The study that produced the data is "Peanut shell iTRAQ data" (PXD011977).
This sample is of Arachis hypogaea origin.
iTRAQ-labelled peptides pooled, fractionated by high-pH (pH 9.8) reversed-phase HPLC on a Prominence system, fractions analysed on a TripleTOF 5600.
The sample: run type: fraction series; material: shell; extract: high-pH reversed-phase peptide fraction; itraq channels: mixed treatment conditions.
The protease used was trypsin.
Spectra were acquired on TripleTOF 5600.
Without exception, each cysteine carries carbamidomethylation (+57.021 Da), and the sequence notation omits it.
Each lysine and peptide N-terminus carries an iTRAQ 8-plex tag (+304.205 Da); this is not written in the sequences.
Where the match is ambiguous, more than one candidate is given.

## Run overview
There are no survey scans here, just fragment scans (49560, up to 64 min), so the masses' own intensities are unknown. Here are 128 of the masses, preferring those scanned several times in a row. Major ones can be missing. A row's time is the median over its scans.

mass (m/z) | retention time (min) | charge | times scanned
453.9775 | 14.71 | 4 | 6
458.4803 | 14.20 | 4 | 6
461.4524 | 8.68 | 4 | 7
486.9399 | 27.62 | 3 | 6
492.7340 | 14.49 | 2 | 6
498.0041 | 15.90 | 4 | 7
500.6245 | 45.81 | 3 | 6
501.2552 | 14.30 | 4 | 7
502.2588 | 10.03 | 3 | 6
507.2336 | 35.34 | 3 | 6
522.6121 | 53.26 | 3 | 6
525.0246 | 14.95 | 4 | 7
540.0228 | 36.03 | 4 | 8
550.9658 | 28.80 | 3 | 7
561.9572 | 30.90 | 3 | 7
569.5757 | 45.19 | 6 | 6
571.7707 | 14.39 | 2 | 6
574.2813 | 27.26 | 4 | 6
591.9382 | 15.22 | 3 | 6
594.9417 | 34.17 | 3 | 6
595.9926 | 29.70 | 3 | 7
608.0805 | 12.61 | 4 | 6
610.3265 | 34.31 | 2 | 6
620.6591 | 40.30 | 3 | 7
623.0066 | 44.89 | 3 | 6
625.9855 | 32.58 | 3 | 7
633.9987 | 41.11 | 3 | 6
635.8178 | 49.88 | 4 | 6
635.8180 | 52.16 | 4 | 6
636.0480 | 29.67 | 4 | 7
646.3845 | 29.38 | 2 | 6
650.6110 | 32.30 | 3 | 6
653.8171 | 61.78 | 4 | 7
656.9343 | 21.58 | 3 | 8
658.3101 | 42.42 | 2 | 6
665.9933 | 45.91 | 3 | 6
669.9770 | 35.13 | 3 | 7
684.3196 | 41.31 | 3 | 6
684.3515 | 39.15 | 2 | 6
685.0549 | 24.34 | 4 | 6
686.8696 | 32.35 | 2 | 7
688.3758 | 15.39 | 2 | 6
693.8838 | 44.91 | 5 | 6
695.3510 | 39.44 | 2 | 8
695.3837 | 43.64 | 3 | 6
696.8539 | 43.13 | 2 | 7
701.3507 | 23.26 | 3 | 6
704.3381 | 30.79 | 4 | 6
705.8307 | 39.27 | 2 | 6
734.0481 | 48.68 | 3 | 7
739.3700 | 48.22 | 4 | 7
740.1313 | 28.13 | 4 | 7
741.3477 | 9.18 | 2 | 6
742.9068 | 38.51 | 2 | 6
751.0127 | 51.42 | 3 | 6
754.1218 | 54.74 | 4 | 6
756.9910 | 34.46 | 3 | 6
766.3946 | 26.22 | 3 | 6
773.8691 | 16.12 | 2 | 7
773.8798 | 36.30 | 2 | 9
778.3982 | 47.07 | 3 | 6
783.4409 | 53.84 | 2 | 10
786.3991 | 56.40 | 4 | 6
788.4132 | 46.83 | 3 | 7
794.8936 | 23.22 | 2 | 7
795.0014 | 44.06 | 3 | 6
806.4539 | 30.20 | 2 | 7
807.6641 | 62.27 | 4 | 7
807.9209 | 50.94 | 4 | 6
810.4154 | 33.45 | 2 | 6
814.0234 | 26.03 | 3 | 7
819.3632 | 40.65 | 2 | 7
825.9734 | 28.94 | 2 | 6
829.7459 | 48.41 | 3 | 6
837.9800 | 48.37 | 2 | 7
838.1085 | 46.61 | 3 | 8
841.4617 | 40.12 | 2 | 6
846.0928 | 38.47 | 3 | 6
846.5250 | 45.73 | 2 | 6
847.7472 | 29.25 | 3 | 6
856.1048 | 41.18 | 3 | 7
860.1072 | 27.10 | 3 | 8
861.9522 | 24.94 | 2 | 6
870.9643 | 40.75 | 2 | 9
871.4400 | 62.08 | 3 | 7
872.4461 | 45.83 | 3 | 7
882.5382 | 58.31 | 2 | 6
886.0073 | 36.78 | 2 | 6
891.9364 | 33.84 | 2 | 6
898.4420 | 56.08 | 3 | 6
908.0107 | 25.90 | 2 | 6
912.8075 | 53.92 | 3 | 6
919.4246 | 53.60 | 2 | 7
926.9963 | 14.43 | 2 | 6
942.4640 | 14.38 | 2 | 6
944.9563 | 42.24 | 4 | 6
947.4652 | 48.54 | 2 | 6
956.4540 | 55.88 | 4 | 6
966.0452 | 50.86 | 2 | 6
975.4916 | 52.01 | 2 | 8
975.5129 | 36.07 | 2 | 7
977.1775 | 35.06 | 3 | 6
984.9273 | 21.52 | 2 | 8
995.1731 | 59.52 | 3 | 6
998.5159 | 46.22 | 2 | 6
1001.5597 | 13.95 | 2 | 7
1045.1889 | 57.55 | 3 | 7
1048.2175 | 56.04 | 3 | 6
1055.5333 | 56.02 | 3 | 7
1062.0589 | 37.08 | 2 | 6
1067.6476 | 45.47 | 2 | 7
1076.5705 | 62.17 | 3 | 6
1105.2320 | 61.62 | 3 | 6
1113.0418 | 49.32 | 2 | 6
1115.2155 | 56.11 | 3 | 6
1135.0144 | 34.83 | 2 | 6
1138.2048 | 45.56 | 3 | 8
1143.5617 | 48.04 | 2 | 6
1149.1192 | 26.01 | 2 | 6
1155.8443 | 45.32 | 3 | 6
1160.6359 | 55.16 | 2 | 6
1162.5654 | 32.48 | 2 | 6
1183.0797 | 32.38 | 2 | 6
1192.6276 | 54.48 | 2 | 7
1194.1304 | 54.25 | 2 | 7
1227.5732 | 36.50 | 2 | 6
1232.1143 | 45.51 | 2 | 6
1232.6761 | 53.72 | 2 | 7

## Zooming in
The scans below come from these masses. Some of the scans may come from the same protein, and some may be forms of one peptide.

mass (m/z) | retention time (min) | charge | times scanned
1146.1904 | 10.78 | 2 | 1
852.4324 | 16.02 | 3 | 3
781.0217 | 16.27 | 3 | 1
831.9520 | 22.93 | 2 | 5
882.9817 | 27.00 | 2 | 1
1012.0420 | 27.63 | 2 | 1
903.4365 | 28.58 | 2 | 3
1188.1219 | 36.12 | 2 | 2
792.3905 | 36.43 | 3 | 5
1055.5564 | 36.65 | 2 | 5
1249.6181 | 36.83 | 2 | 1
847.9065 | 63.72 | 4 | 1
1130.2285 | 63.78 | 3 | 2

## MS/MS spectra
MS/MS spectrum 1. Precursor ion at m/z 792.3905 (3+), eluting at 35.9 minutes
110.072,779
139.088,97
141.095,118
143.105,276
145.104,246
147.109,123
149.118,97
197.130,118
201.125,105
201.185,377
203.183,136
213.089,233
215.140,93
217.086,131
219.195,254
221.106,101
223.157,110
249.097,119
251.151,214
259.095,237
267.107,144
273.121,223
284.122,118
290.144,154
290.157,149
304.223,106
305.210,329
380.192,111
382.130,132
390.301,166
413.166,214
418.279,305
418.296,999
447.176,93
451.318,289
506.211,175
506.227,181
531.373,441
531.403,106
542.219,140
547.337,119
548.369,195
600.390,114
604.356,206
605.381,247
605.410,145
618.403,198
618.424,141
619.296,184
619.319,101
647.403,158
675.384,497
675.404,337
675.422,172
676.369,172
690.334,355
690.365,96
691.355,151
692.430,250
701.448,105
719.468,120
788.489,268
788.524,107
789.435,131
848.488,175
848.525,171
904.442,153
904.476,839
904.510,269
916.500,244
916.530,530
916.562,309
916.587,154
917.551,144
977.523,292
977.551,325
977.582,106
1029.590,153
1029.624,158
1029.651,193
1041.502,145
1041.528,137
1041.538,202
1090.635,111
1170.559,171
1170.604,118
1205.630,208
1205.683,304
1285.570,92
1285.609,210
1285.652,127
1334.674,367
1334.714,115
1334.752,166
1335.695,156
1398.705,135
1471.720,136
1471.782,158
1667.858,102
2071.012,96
Likeliest peptide: ILSTEEIDEHLTAISERD (99%)
Protein: Proteasome subunit alpha type (Ahy_A01g004655, A0A445ANY1)
Peaks accounted for:
m/z 110.072: immonium H
m/z 273.121: y2-NH3+
m/z 290.144: y2+
m/z 305.210: tag ion
m/z 380.192: int. EHL
m/z 390.301: a1+
m/z 418.296: b1+
m/z 447.176: int. STEE
m/z 506.227: y4+
m/z 531.373: b2+
m/z 600.390: b3-H2O+
m/z 618.403: b3+
m/z 619.296: y5+
m/z 690.334: y6+
m/z 691.355: y12-NH3++
m/z 701.448: b4-H2O+
m/z 719.468: b4+
m/z 848.488: b5+
m/z 904.476: y8+
m/z 977.551: b6+
m/z 1041.528: y9+
m/z 1090.635: b7+
m/z 1170.559: y10+
m/z 1205.683: b8+
m/z 1285.609: y11+
m/z 1334.714: b9+
m/z 1335.695: b9+ isotope
m/z 1398.705: y12+
m/z 1471.782: b10+
m/z 1667.858: b12-H2O+

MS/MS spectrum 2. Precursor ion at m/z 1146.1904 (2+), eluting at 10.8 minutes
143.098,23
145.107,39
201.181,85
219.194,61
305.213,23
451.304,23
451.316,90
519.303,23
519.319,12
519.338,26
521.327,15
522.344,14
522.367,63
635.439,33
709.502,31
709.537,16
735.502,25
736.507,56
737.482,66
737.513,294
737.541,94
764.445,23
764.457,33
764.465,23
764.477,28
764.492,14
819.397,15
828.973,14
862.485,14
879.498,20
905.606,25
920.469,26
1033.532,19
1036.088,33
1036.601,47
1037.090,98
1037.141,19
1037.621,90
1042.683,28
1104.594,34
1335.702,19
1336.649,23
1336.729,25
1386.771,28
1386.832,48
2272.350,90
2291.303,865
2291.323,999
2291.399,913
Likeliest peptide: KPAHLVTGDELAK (90%)
Protein: Tyrosinase copper-binding domain-containing protein (Ahy_B03g063277, A0A444ZWV1)
Peaks accounted for:
m/z 305.213: tag ion
m/z 451.316: y1+
m/z 519.303: y7++
m/z 522.344: y2+
m/z 635.439: y3+
m/z 709.502: a1+
m/z 737.513: b1+
m/z 764.457: b9++
m/z 764.477: y4+
m/z 828.973: b10++
m/z 862.485: y5-NH3+
m/z 879.498: y5+
m/z 905.606: b3+
m/z 1042.683: b4+
m/z 1386.771: y10+
m/z 2291.399: p+

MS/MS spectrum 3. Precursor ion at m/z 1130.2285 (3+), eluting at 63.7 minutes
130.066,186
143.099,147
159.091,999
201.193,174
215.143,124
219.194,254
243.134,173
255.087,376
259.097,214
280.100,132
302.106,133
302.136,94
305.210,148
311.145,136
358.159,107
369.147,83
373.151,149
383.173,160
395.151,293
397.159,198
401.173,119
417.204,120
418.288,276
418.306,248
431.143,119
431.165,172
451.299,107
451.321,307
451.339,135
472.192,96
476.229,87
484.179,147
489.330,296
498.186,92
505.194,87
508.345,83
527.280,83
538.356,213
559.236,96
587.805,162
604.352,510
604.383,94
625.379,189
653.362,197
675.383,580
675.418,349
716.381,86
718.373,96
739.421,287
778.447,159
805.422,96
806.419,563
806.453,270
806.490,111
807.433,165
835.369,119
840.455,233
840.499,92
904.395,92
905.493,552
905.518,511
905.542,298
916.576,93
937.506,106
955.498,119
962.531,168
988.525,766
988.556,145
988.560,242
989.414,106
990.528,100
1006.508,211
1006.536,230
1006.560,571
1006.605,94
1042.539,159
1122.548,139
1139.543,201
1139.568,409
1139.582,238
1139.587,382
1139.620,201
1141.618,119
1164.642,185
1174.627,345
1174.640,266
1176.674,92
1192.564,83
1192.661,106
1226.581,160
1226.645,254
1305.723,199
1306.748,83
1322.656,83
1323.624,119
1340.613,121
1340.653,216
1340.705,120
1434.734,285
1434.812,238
Likeliest peptide: LADAMVTWIEAWDELNSPSDTNSSK (99%)
Protein: UDP-arabinopyranose mutase (Ahy_A05g024137, A0A445D5H5)
Peaks accounted for:
m/z 159.091: immonium W
m/z 305.210: tag ion
m/z 358.159: int. DEL
m/z 373.151: int. AWD
m/z 401.173: int. PSDT
m/z 418.306: b1+
m/z 451.321: y1+
m/z 489.330: b2+
m/z 538.356: y2+
m/z 604.352: b3+
m/z 625.379: y3+
m/z 675.383: b4+
m/z 718.373: y11-H2O++
m/z 739.421: y4+
m/z 778.447: a5+
m/z 806.453: b5+
m/z 840.455: y5+
m/z 905.518: b6+
m/z 937.506: y6-H2O+
m/z 955.498: y6+
m/z 988.556: b7-H2O+
m/z 1006.560: b7+
m/z 1042.539: y7+
m/z 1122.548: y8-NH3+
m/z 1139.587: y8+
m/z 1164.642: a8+
m/z 1174.627: b8-H2O+
m/z 1192.661: b8+
m/z 1226.645: y9+
m/z 1305.723: b9+
m/z 1306.748: b9+ isotope
m/z 1322.656: y10-H2O+
m/z 1323.624: y10-NH3+
m/z 1340.653: y10+
m/z 1434.734: b10+

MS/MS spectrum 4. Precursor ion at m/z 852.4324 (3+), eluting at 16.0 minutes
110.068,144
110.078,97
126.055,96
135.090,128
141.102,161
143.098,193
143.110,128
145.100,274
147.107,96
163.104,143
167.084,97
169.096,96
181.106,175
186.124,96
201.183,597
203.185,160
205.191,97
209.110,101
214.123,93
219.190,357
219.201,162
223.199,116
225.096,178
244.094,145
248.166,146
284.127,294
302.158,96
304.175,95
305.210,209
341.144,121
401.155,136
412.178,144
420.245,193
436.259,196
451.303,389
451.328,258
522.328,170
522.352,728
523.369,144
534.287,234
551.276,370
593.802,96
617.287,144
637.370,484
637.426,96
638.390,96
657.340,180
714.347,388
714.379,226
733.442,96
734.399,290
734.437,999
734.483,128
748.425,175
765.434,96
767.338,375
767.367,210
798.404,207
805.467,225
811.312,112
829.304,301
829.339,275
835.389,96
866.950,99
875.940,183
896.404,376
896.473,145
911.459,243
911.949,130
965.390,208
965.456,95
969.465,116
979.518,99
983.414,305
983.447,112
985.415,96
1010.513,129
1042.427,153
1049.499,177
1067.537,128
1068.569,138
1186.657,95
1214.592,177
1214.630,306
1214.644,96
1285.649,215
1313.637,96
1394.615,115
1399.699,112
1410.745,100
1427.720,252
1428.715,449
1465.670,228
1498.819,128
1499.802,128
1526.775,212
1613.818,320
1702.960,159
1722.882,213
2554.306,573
Likeliest peptide: DREFAGSFVNVSHAPN(+0.98)AK (99%)
Protein: Tyrosinase copper-binding domain-containing protein (Ahy_B03g063277, A0A444ZWV1)
Peaks accounted for:
m/z 284.127: int. APN(+0.98)
m/z 305.210: tag ion
m/z 420.245: b1+
m/z 451.328: y1+
m/z 522.352: y2+
m/z 534.287: b7++
m/z 637.370: y3+
m/z 657.340: b9++
m/z 714.379: b10++
m/z 734.437: y4+
m/z 798.404: b12-H2O++
m/z 805.467: y5+
m/z 866.950: b13-H2O++
m/z 875.940: b13++
m/z 911.459: b14++
m/z 911.949: b14++ isotope
m/z 1049.499: b7-H2O+
m/z 1067.537: b7+
m/z 1068.569: y17++
m/z 1214.592: b8+
m/z 1313.637: b9+
m/z 1427.720: b10+
m/z 1526.775: b11+
m/z 1613.818: b12+

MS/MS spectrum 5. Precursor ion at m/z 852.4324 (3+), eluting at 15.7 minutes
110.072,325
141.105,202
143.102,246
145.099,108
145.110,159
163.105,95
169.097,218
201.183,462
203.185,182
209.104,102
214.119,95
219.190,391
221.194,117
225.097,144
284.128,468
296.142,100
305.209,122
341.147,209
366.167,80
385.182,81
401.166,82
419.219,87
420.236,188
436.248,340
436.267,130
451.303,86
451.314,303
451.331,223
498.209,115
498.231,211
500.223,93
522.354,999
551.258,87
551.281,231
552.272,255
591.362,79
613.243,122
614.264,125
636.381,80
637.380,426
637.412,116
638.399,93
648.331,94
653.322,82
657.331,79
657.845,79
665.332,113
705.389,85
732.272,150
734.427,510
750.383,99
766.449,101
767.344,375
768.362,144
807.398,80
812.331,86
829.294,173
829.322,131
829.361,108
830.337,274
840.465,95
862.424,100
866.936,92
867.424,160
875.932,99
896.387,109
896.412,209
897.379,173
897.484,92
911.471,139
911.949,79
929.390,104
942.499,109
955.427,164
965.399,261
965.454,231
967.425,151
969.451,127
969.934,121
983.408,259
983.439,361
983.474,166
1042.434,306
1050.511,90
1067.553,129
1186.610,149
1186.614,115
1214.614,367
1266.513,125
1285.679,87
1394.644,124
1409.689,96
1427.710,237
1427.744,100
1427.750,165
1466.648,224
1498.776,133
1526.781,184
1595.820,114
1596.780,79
The same precursor as scan 4 and at about the same time. Recurring here: scan 4's b9++, b10+, b11+, b13++, b14++, y2+, y3+ and y4+.
Likeliest peptide: DREFAGSFVNVSHAPN(+0.98)AK (98%)
Protein: Tyrosinase copper-binding domain-containing protein (Ahy_B03g063277, A0A444ZWV1)
Peaks accounted for:
m/z 110.072: immonium H
m/z 305.209: tag ion
m/z 420.236: b1+
m/z 451.314: y1+
m/z 522.354: y2+
m/z 637.380: y3+
m/z 648.331: b9-H2O++
m/z 657.331: b9++
m/z 705.389: b3+
m/z 734.427: y4+
m/z 807.398: b12++
m/z 866.936: b13-H2O++
m/z 867.424: b13-NH3++
m/z 875.932: b13++
m/z 911.471: b14++
m/z 942.499: y6+
m/z 1050.511: b7-NH3+
m/z 1067.553: b7+
m/z 1186.610: a8+
m/z 1214.614: b8+
m/z 1409.689: b10-H2O+
m/z 1427.710: b10+
m/z 1498.776: a11+
m/z 1526.781: b11+
m/z 1595.820: b12-H2O+
m/z 1596.780: b12-NH3+

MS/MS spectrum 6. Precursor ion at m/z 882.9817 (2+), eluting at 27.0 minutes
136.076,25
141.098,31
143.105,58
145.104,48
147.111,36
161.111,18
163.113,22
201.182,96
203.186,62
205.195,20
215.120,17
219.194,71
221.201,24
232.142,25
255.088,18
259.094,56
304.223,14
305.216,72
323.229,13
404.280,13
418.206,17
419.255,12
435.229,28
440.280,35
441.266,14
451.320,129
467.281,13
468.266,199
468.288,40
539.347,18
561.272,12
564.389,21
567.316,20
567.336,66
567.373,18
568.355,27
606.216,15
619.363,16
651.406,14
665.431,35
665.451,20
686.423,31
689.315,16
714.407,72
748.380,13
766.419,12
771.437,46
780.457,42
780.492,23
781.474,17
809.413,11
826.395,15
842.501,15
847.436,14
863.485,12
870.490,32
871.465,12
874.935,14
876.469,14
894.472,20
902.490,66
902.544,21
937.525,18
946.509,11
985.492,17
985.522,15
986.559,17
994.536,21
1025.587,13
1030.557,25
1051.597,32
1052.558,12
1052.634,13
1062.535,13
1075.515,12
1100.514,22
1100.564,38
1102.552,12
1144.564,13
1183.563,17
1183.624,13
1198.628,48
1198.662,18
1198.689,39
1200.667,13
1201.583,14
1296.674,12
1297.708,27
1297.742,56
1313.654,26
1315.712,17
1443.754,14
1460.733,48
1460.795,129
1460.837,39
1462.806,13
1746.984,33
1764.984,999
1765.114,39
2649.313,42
Likeliest peptide: YVFGVDDTLK (99%)
Protein: eRF1/Pelota-like N-terminal domain-containing protein (Ahy_A06g029360, A0A445CT80)
Peaks accounted for:
m/z 136.076: immonium Y
m/z 305.216: tag ion
m/z 440.280: a1+
m/z 451.320: y1+
m/z 468.266: b1+
m/z 539.347: a2+
m/z 564.389: y2+
m/z 567.336: b2+
m/z 665.451: y3+
m/z 686.423: a3+
m/z 714.407: b3+
m/z 771.437: b4+
m/z 780.492: y4+
m/z 842.501: a5+
m/z 870.490: b5+
m/z 985.522: b6+
m/z 994.536: y6+
m/z 1051.597: y7+
m/z 1100.564: b7+
m/z 1183.563: b8-H2O+
m/z 1198.662: y8+
m/z 1201.583: b8+
m/z 1296.674: b9-H2O+
m/z 1297.742: y9+
m/z 1764.984: p+

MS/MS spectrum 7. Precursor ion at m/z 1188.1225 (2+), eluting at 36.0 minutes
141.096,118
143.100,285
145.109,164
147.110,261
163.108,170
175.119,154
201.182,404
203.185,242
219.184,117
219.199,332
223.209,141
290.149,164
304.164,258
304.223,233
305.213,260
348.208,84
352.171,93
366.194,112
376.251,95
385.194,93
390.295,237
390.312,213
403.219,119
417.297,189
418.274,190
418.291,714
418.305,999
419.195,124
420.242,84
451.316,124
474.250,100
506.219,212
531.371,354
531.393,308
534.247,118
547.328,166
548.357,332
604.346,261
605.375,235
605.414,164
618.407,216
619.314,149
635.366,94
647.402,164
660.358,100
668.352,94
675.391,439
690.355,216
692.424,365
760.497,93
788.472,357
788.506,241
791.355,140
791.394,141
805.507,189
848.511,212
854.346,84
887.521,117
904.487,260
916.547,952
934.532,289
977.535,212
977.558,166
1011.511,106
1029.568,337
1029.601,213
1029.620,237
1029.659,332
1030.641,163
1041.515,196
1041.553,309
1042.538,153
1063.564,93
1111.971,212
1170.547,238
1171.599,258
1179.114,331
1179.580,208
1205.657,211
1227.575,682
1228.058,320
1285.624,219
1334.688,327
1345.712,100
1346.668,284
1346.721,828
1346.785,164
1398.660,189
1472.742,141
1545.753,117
The same neutral mass as scan 1, in a different charge state and at about the same time. The peaks in common include scan 1's b8+, b9+, y2+, y4+, y8+, y9+, y10+ and y11+.
Likeliest peptide: ILSTEEIDEHLTAISERD (99%)
Protein: Proteasome subunit alpha type (Ahy_A01g004655, A0A445ANY1)
Peaks accounted for:
m/z 290.149: y2+
m/z 305.213: tag ion
m/z 390.295: a1+
m/z 418.291: b1+
m/z 419.195: y3+
m/z 506.219: y4+
m/z 531.371: b2+
m/z 618.407: b3+
m/z 619.314: y5+
m/z 690.355: y6+
m/z 791.394: y7+
m/z 848.511: b5+
m/z 904.487: y8+
m/z 977.535: b6+
m/z 1041.515: y9+
m/z 1170.547: y10+
m/z 1179.114: p-H2O++
m/z 1179.580: p-NH3++
m/z 1205.657: b8+
m/z 1285.624: y11+
m/z 1334.688: b9+
m/z 1398.660: y12+

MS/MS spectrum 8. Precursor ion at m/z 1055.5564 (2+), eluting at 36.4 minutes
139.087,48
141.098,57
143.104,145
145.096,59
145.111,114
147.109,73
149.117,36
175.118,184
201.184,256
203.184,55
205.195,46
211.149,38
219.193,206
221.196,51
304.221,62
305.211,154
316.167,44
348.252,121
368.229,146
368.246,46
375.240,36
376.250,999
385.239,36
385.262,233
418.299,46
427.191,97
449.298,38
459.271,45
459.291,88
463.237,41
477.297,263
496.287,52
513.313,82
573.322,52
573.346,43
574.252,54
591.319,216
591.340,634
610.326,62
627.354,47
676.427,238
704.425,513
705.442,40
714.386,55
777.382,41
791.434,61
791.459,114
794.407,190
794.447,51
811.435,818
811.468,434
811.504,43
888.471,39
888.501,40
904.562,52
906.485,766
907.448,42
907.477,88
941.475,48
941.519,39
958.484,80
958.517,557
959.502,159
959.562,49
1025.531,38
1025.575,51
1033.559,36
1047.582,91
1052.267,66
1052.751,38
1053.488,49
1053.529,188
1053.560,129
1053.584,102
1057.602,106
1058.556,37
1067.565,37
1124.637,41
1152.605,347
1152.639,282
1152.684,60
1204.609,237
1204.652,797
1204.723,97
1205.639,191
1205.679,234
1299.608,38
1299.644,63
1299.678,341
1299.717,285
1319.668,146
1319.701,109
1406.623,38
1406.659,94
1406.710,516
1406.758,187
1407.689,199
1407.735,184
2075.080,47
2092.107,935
Likeliest peptide: ATNISDFVFPSNQPLR (99%)
Protein: Tyrosinase copper-binding domain-containing protein (Ahy_B03g063277, A0A444ZWV1)
Peaks accounted for:
m/z 175.118: y1+
m/z 305.211: tag ion
m/z 348.252: a1+
m/z 368.229: y3-NH3+
m/z 376.250: b1+
m/z 385.262: y3+
m/z 427.191: int. PSNQ
m/z 449.298: a2+
m/z 459.291: b2-H2O+
m/z 477.297: b2+
m/z 496.287: y4-NH3+
m/z 513.313: y4+
m/z 573.322: b3-H2O+
m/z 591.340: b3+
m/z 610.326: y5-NH3+
m/z 627.354: y5+
m/z 676.427: a4+
m/z 704.425: b4+
m/z 714.386: y6+
m/z 791.459: b5+
m/z 794.407: y7-NH3+
m/z 811.435: y7+
m/z 888.471: b6-H2O+
m/z 906.485: b6+
m/z 907.477: b6+ isotope
m/z 941.475: y8-NH3+
m/z 958.517: y8+
m/z 1053.560: b7+
m/z 1057.602: y9+
m/z 1124.637: a8+
m/z 1152.605: b8+
m/z 1204.652: y10+
m/z 1205.639: y10+ isotope
m/z 1299.678: b9+
m/z 1319.668: y11+
m/z 1406.710: y12+
m/z 1407.735: y12+ isotope

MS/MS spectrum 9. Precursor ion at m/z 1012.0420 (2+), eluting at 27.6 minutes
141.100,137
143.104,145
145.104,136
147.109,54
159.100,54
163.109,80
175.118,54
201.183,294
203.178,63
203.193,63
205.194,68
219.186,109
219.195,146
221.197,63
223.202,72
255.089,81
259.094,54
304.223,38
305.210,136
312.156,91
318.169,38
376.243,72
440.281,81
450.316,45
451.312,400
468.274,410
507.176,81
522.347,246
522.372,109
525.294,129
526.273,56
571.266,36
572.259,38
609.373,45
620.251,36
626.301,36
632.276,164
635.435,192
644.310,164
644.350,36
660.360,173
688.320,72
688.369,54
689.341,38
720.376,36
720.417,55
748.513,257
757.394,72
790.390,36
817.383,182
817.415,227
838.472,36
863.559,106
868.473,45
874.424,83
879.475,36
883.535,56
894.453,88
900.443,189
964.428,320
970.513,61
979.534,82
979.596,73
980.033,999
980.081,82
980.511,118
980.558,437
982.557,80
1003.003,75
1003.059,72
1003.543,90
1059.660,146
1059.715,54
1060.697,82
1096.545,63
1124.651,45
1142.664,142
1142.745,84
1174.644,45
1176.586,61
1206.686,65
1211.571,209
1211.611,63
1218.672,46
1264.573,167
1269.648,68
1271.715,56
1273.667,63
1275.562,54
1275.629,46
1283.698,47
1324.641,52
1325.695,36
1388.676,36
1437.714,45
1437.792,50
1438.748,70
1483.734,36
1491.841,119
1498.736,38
Likeliest peptide: YGYEM(+15.99)PVDILAK (99%)
Protein: Proteasome subunit alpha type (Ahy_A01g004655, A0A445ANY1)
Peaks accounted for:
m/z 305.210: tag ion
m/z 312.156: int. PVD
m/z 440.281: a1+
m/z 451.312: y1+
m/z 468.274: b1+
m/z 522.347: y2+
m/z 525.294: b2+
m/z 635.435: y3+
m/z 660.360: a3+
m/z 688.369: b3+
m/z 748.513: y4+
m/z 817.415: b4+
m/z 863.559: y5+
m/z 900.443: b5-CH4SO+
m/z 964.428: b5+
m/z 1003.059: p-H2O++
m/z 1003.543: p-NH3++
m/z 1059.660: y7+
m/z 1096.545: b7-CH4SO+
m/z 1206.686: y8+
m/z 1211.571: b8-CH4SO+
m/z 1275.562: b8+
m/z 1388.676: b9+
m/z 1483.734: b10-H2O+
m/z 1491.841: y11-CH4SO+

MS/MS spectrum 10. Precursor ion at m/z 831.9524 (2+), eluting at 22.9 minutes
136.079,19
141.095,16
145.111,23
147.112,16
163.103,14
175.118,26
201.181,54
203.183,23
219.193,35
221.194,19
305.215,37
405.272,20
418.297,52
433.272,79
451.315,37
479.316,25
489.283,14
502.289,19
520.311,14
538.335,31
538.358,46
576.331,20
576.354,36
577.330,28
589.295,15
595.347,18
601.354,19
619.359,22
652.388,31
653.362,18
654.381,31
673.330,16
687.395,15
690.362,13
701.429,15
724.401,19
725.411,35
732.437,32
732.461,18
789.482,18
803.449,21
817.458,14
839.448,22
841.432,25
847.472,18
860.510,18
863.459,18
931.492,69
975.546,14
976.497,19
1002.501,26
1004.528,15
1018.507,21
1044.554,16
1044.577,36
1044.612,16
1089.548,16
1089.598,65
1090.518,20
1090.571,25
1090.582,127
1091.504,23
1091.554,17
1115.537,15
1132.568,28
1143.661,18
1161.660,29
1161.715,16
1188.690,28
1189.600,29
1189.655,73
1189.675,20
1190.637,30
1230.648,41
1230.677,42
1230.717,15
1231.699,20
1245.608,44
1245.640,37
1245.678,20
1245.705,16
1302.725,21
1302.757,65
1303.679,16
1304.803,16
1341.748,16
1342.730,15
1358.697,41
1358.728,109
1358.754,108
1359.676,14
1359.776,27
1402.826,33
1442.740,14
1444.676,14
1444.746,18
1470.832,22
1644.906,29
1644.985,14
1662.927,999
Likeliest peptide: QSVLGAITSAQQR (90%)
Protein: eRF1/Pelota-like N-terminal domain-containing protein (Ahy_A06g029360, A0A445CT80)
Peaks accounted for:
m/z 175.118: y1+
m/z 305.215: tag ion
m/z 405.272: a1+
m/z 433.272: b1+
m/z 502.289: y4+
m/z 520.311: b2+
m/z 589.295: y5+
m/z 601.354: b3-H2O+
m/z 619.359: b3+
m/z 673.330: y6-NH3+
m/z 690.362: y6+
m/z 732.461: b4+
m/z 789.482: b5+
m/z 803.449: y7+
m/z 860.510: b6+
m/z 931.492: y9+
m/z 1044.577: y10+
m/z 1143.661: y11+
m/z 1161.660: b9+
m/z 1230.677: y12+
m/z 1231.699: y12+ isotope
m/z 1342.730: b11-H2O+
m/z 1470.832: b12-H2O+
m/z 1662.927: p+

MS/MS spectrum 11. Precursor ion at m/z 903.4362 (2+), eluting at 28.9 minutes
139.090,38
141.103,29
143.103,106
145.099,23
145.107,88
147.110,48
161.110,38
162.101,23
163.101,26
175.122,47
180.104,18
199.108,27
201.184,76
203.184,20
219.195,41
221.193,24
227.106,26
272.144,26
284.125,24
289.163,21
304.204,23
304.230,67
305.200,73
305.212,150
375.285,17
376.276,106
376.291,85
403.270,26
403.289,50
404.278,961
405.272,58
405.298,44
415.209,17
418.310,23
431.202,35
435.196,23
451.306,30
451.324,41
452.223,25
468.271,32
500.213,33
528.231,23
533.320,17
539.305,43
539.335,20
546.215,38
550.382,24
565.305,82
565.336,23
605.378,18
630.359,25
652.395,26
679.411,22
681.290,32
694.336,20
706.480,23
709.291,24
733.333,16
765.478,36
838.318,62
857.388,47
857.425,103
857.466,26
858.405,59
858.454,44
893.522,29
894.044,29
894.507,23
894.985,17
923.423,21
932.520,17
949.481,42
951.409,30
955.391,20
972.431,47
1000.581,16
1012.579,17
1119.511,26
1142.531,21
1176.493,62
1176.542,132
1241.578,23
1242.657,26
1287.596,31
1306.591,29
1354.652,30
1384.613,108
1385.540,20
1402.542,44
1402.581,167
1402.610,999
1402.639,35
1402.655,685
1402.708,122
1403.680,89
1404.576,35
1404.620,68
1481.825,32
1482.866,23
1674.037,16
Likeliest peptide: VPEGFDYELYNR (99%)
Protein: UDP-arabinopyranose mutase (Ahy_A05g024137, A0A445D5H5)
Peaks accounted for:
m/z 175.122: y1+
m/z 272.144: y2-NH3+
m/z 284.125: int. PEG
m/z 289.163: y2+
m/z 305.212: tag ion
m/z 376.291: a1+
m/z 404.278: b1+
m/z 435.196: y3-NH3+
m/z 452.223: y3+
m/z 546.215: int. PEGFD
m/z 565.305: y4+
m/z 630.359: b3+
m/z 694.336: y5+
m/z 857.425: y6+
m/z 949.481: b6+
m/z 955.391: y7-NH3+
m/z 972.431: y7+
m/z 1119.511: y8+
m/z 1176.542: y9+
m/z 1241.578: b8+
m/z 1287.596: y10-H2O+
m/z 1354.652: b9+
m/z 1384.613: y11-H2O+
m/z 1385.540: y11-NH3+
m/z 1402.639: y11+

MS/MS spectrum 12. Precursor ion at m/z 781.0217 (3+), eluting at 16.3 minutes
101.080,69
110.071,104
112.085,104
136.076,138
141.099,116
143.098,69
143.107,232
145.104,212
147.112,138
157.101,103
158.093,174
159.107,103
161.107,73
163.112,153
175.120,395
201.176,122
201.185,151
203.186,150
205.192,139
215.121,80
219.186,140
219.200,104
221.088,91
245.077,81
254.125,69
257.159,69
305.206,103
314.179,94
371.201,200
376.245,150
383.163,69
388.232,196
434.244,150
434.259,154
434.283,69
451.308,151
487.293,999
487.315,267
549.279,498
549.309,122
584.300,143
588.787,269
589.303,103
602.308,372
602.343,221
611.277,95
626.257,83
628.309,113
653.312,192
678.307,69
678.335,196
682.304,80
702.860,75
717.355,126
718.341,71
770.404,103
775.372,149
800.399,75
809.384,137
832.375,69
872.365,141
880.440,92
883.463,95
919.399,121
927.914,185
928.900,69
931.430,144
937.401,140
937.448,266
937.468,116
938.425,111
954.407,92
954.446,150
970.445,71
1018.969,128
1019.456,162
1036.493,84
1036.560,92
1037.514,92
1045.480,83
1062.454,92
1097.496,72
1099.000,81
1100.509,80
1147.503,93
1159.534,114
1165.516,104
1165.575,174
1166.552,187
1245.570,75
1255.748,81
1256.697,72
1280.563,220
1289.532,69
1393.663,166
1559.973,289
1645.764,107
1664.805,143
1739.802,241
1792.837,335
Likeliest peptide: EDENRLDEVGYDDVGGVR (99%)
Protein: a variant or close relative of Cell division cycle protein 48 (Ahy_B03g068556, A0A445AAD7)
Peaks accounted for:
m/z 112.085: immonium R-NH3
m/z 136.076: immonium Y
m/z 158.093: y1-NH3+
m/z 175.120: y1+
m/z 221.088: int. GY
m/z 245.077: int. DE
m/z 257.159: y2-NH3+
m/z 314.179: y3-NH3+
m/z 371.201: y4-NH3+
m/z 388.232: y4+
m/z 434.259: b1+
m/z 487.293: y5+
m/z 549.279: b2+
m/z 584.300: y6-H2O+
m/z 588.787: b7++
m/z 602.308: y6+
m/z 653.312: b8++
m/z 678.335: b3+
m/z 702.860: b9++
m/z 717.355: y7+
m/z 775.372: y14++
m/z 832.375: y15++
m/z 880.440: y8+
m/z 919.399: y9-H2O+
m/z 927.914: b13++
m/z 931.430: b5-NH3+
m/z 937.448: y9+
m/z 954.446: y17++
m/z 1019.456: y10-NH3+
m/z 1036.493: y10+
m/z 1037.514: y10+ isotope
m/z 1147.503: y11-H2O+
m/z 1159.534: b7-NH3+
m/z 1165.575: y11+
m/z 1280.563: y12+
m/z 1393.663: y13+
m/z 1645.764: y15-H2O+
m/z 1739.802: b12+
m/z 1792.837: y16+

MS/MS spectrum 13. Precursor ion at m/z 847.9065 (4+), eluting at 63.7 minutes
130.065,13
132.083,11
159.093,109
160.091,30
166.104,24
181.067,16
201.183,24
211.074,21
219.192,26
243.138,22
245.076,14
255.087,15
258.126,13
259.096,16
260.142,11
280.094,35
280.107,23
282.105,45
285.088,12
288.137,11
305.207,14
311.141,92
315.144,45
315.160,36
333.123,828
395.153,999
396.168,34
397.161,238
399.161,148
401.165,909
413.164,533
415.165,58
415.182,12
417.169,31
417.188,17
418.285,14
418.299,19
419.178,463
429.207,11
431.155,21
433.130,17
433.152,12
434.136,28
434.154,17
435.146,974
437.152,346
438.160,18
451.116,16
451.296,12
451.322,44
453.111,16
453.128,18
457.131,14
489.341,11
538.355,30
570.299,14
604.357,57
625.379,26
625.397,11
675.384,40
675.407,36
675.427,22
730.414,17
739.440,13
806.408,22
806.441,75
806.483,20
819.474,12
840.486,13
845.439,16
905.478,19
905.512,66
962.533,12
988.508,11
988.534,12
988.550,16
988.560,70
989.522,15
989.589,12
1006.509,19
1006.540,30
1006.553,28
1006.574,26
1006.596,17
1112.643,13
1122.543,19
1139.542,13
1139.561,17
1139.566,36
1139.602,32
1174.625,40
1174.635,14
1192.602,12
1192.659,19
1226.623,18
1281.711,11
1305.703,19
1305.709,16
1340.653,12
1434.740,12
Same neutral mass as scan 3, in a different charge state and at about the same time. The peaks in common include that scan's b9+, b10+, y1+, y2+, y3+, y8+, y9+ and y10+.
Likeliest peptide: LADAMVTWIEAWDELNSPSDTNSSK (90%)
Protein: UDP-arabinopyranose mutase (Ahy_A05g024137, A0A445D5H5)
Peaks accounted for:
m/z 159.093: immonium W
m/z 418.299: b1+
m/z 451.322: y1+
m/z 489.341: b2+
m/z 538.355: y2+
m/z 570.299: y8++
m/z 604.357: b3+
m/z 625.379: y3+
m/z 675.407: b4+
m/z 739.440: y4+
m/z 806.441: b5+
m/z 840.486: y5+
m/z 905.512: b6+
m/z 988.550: b7-H2O+
m/z 1006.553: b7+
m/z 1122.543: y8-NH3+
m/z 1139.602: y8+
m/z 1174.625: b8-H2O+
m/z 1192.659: b8+
m/z 1226.623: y9+
m/z 1305.709: b9+
m/z 1340.653: y10+
m/z 1434.740: b10+

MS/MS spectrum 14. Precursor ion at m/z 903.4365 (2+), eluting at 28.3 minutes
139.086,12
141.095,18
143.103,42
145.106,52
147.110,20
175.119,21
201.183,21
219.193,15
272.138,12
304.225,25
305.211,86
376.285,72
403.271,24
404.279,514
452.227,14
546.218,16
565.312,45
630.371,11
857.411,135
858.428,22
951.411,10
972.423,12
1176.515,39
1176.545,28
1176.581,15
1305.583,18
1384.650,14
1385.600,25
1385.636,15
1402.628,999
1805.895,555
The same precursor as scan 11. The peaks in common include scan 11's b3+, y1+, y3+, y4+, y6+, y7+, y9+ and y11+.
Likeliest peptide: VPEGFDYELYNR (99%)
Protein: UDP-arabinopyranose mutase (Ahy_A05g024137, A0A445D5H5)
Peaks accounted for:
m/z 175.119: y1+
m/z 272.138: y2-NH3+
m/z 305.211: tag ion
m/z 376.285: a1+
m/z 404.279: b1+
m/z 452.227: y3+
m/z 546.218: int. PEGFD
m/z 565.312: y4+
m/z 630.371: b3+
m/z 857.411: y6+
m/z 858.428: y6+ isotope
m/z 972.423: y7+
m/z 1176.545: y9+
m/z 1305.583: y10+
m/z 1384.650: y11-H2O+
m/z 1385.600: y11-NH3+
m/z 1385.636: y11-H2O+ isotope
m/z 1402.628: y11+
m/z 1805.895: p+

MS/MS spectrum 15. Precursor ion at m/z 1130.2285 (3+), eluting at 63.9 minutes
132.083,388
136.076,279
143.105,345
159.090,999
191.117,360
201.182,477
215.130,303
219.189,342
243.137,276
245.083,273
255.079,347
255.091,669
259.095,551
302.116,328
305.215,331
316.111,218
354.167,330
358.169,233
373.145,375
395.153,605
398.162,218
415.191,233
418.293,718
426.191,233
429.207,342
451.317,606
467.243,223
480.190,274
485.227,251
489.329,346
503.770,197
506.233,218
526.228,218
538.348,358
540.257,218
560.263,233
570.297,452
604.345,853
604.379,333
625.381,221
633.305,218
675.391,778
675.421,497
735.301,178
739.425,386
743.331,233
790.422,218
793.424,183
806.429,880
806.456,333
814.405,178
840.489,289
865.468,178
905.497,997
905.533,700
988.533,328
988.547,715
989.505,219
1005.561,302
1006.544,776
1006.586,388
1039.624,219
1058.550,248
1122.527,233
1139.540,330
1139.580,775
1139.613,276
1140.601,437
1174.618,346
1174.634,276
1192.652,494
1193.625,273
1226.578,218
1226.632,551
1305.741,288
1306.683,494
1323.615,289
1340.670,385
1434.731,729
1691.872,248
Same precursor as scan 3 and at about the same time. Recurring here: scan 3's b10+, y1+, y2+, y3+, y4+, y8+, y9+ and y10+.
Likeliest peptide: LADAMVTWIEAWDELNSPSDTNSSK (99%)
Protein: UDP-arabinopyranose mutase (Ahy_A05g024137, A0A445D5H5)
Peaks accounted for:
m/z 159.090: immonium W
m/z 243.137: int. IE
m/z 302.116: int. WD
m/z 305.215: tag ion
m/z 373.145: int. AWD
m/z 418.293: b1+
m/z 429.207: int. WIE
m/z 451.317: y1+
m/z 489.329: b2+
m/z 538.348: y2+
m/z 570.297: y8++
m/z 604.345: b3+
m/z 625.381: y3+
m/z 675.391: b4+
m/z 739.425: y4+
m/z 806.429: b5+
m/z 840.489: y5+
m/z 905.497: b6+
m/z 988.547: b7-H2O+
m/z 1006.544: b7+
m/z 1122.527: y8-NH3+
m/z 1139.580: y8+
m/z 1140.601: y8+ isotope
m/z 1174.618: b8-H2O+
m/z 1192.652: b8+
m/z 1226.632: y9+
m/z 1305.741: b9+
m/z 1323.615: y10-NH3+
m/z 1340.670: y10+
m/z 1434.731: b10+
m/z 1691.872: b12+

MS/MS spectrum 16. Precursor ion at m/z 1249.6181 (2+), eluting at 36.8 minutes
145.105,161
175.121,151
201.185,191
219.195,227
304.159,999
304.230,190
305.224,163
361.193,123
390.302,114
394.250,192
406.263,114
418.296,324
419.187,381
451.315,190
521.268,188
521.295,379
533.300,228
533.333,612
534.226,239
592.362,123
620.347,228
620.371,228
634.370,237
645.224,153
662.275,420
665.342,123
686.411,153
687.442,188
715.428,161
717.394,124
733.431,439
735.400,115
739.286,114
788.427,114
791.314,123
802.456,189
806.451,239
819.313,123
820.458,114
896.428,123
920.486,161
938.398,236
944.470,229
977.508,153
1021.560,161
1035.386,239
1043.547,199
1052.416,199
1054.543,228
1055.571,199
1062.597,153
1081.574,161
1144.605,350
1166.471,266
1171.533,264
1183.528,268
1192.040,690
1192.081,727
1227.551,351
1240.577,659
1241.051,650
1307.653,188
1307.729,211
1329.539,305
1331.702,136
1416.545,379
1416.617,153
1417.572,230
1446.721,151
Likeliest peptide: TDITANTGLYTVEEGAANVVR (99%)
Protein: (+)-neomenthol dehydrogenase (Ahy_A02g009450, A0A445EH16)
Peaks accounted for:
m/z 175.121: y1+
m/z 406.263: b1+
m/z 521.295: b2+
m/z 634.370: b3+
m/z 686.411: y7+
m/z 717.394: b4-H2O+
m/z 735.400: b4+
m/z 788.427: b5-H2O+
m/z 806.451: b5+
m/z 920.486: b6+
m/z 944.470: y9+
m/z 1021.560: b7+
m/z 1043.547: y10+
m/z 1144.605: y11+
m/z 1307.653: y12+

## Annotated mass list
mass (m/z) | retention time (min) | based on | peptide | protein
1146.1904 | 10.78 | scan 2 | KPAHLVTGDELAK | Tyrosinase copper-binding domain-containing protein (A0A444ZWV1)
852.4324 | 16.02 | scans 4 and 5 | DREFAGSFVNVSHAPN(+0.98)AK | Tyrosinase copper-binding domain-containing protein (A0A444ZWV1)
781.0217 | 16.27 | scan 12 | EDENRLDEVGYDDVGGVR | a variant or close relative of Cell division cycle protein 48 (A0A445AAD7)
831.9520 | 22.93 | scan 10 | QSVLGAITSAQQR | eRF1/Pelota-like N-terminal domain-containing protein (A0A445CT80)
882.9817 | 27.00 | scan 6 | YVFGVDDTLK | eRF1/Pelota-like N-terminal domain-containing protein (A0A445CT80)
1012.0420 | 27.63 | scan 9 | YGYEM(+15.99)PVDILAK | Proteasome subunit alpha type (A0A445ANY1)
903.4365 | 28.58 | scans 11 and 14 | VPEGFDYELYNR | UDP-arabinopyranose mutase (A0A445D5H5)
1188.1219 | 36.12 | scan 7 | ILSTEEIDEHLTAISERD | Proteasome subunit alpha type (A0A445ANY1)
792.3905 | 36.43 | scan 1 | ILSTEEIDEHLTAISERD | Proteasome subunit alpha type (A0A445ANY1)
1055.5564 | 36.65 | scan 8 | ATNISDFVFPSNQPLR | Tyrosinase copper-binding domain-containing protein (A0A444ZWV1)
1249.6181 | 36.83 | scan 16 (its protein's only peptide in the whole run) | TDITANTGLYTVEEGAANVVR | (+)-neomenthol dehydrogenase (A0A445EH16) (rests on one peptide)
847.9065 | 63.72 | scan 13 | LADAMVTWIEAWDELNSPSDTNSSK | UDP-arabinopyranose mutase (A0A445D5H5)
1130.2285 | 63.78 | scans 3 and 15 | LADAMVTWIEAWDELNSPSDTNSSK | UDP-arabinopyranose mutase (A0A445D5H5)

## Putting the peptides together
- Scans 1, 7 and 9: 2 peptides of Proteasome subunit alpha type (Ahy_A01g004655, A0A445ANY1). These scans cover residues 105-116 and 229-246 of its 246 residues.
- Scans 2, 4, 5 and 8: 3 peptides of Tyrosinase copper-binding domain-containing protein (Ahy_B03g063277, A0A444ZWV1). These scans cover residues 117-132, 135-147 and 507-524 of its 578 residues.
- Scans 3, 11, 13, 14 and 15: 2 peptides of UDP-arabinopyranose mutase (Ahy_A05g024137, A0A445D5H5). These scans cover residues 59-70 and 335-359 of its 371 residues.
- Scans 6 and 10: 2 peptides of eRF1/Pelota-like N-terminal domain-containing protein (Ahy_A06g029360, A0A445CT80). These scans cover residues 68-80 and 302-311 of its 437 residues.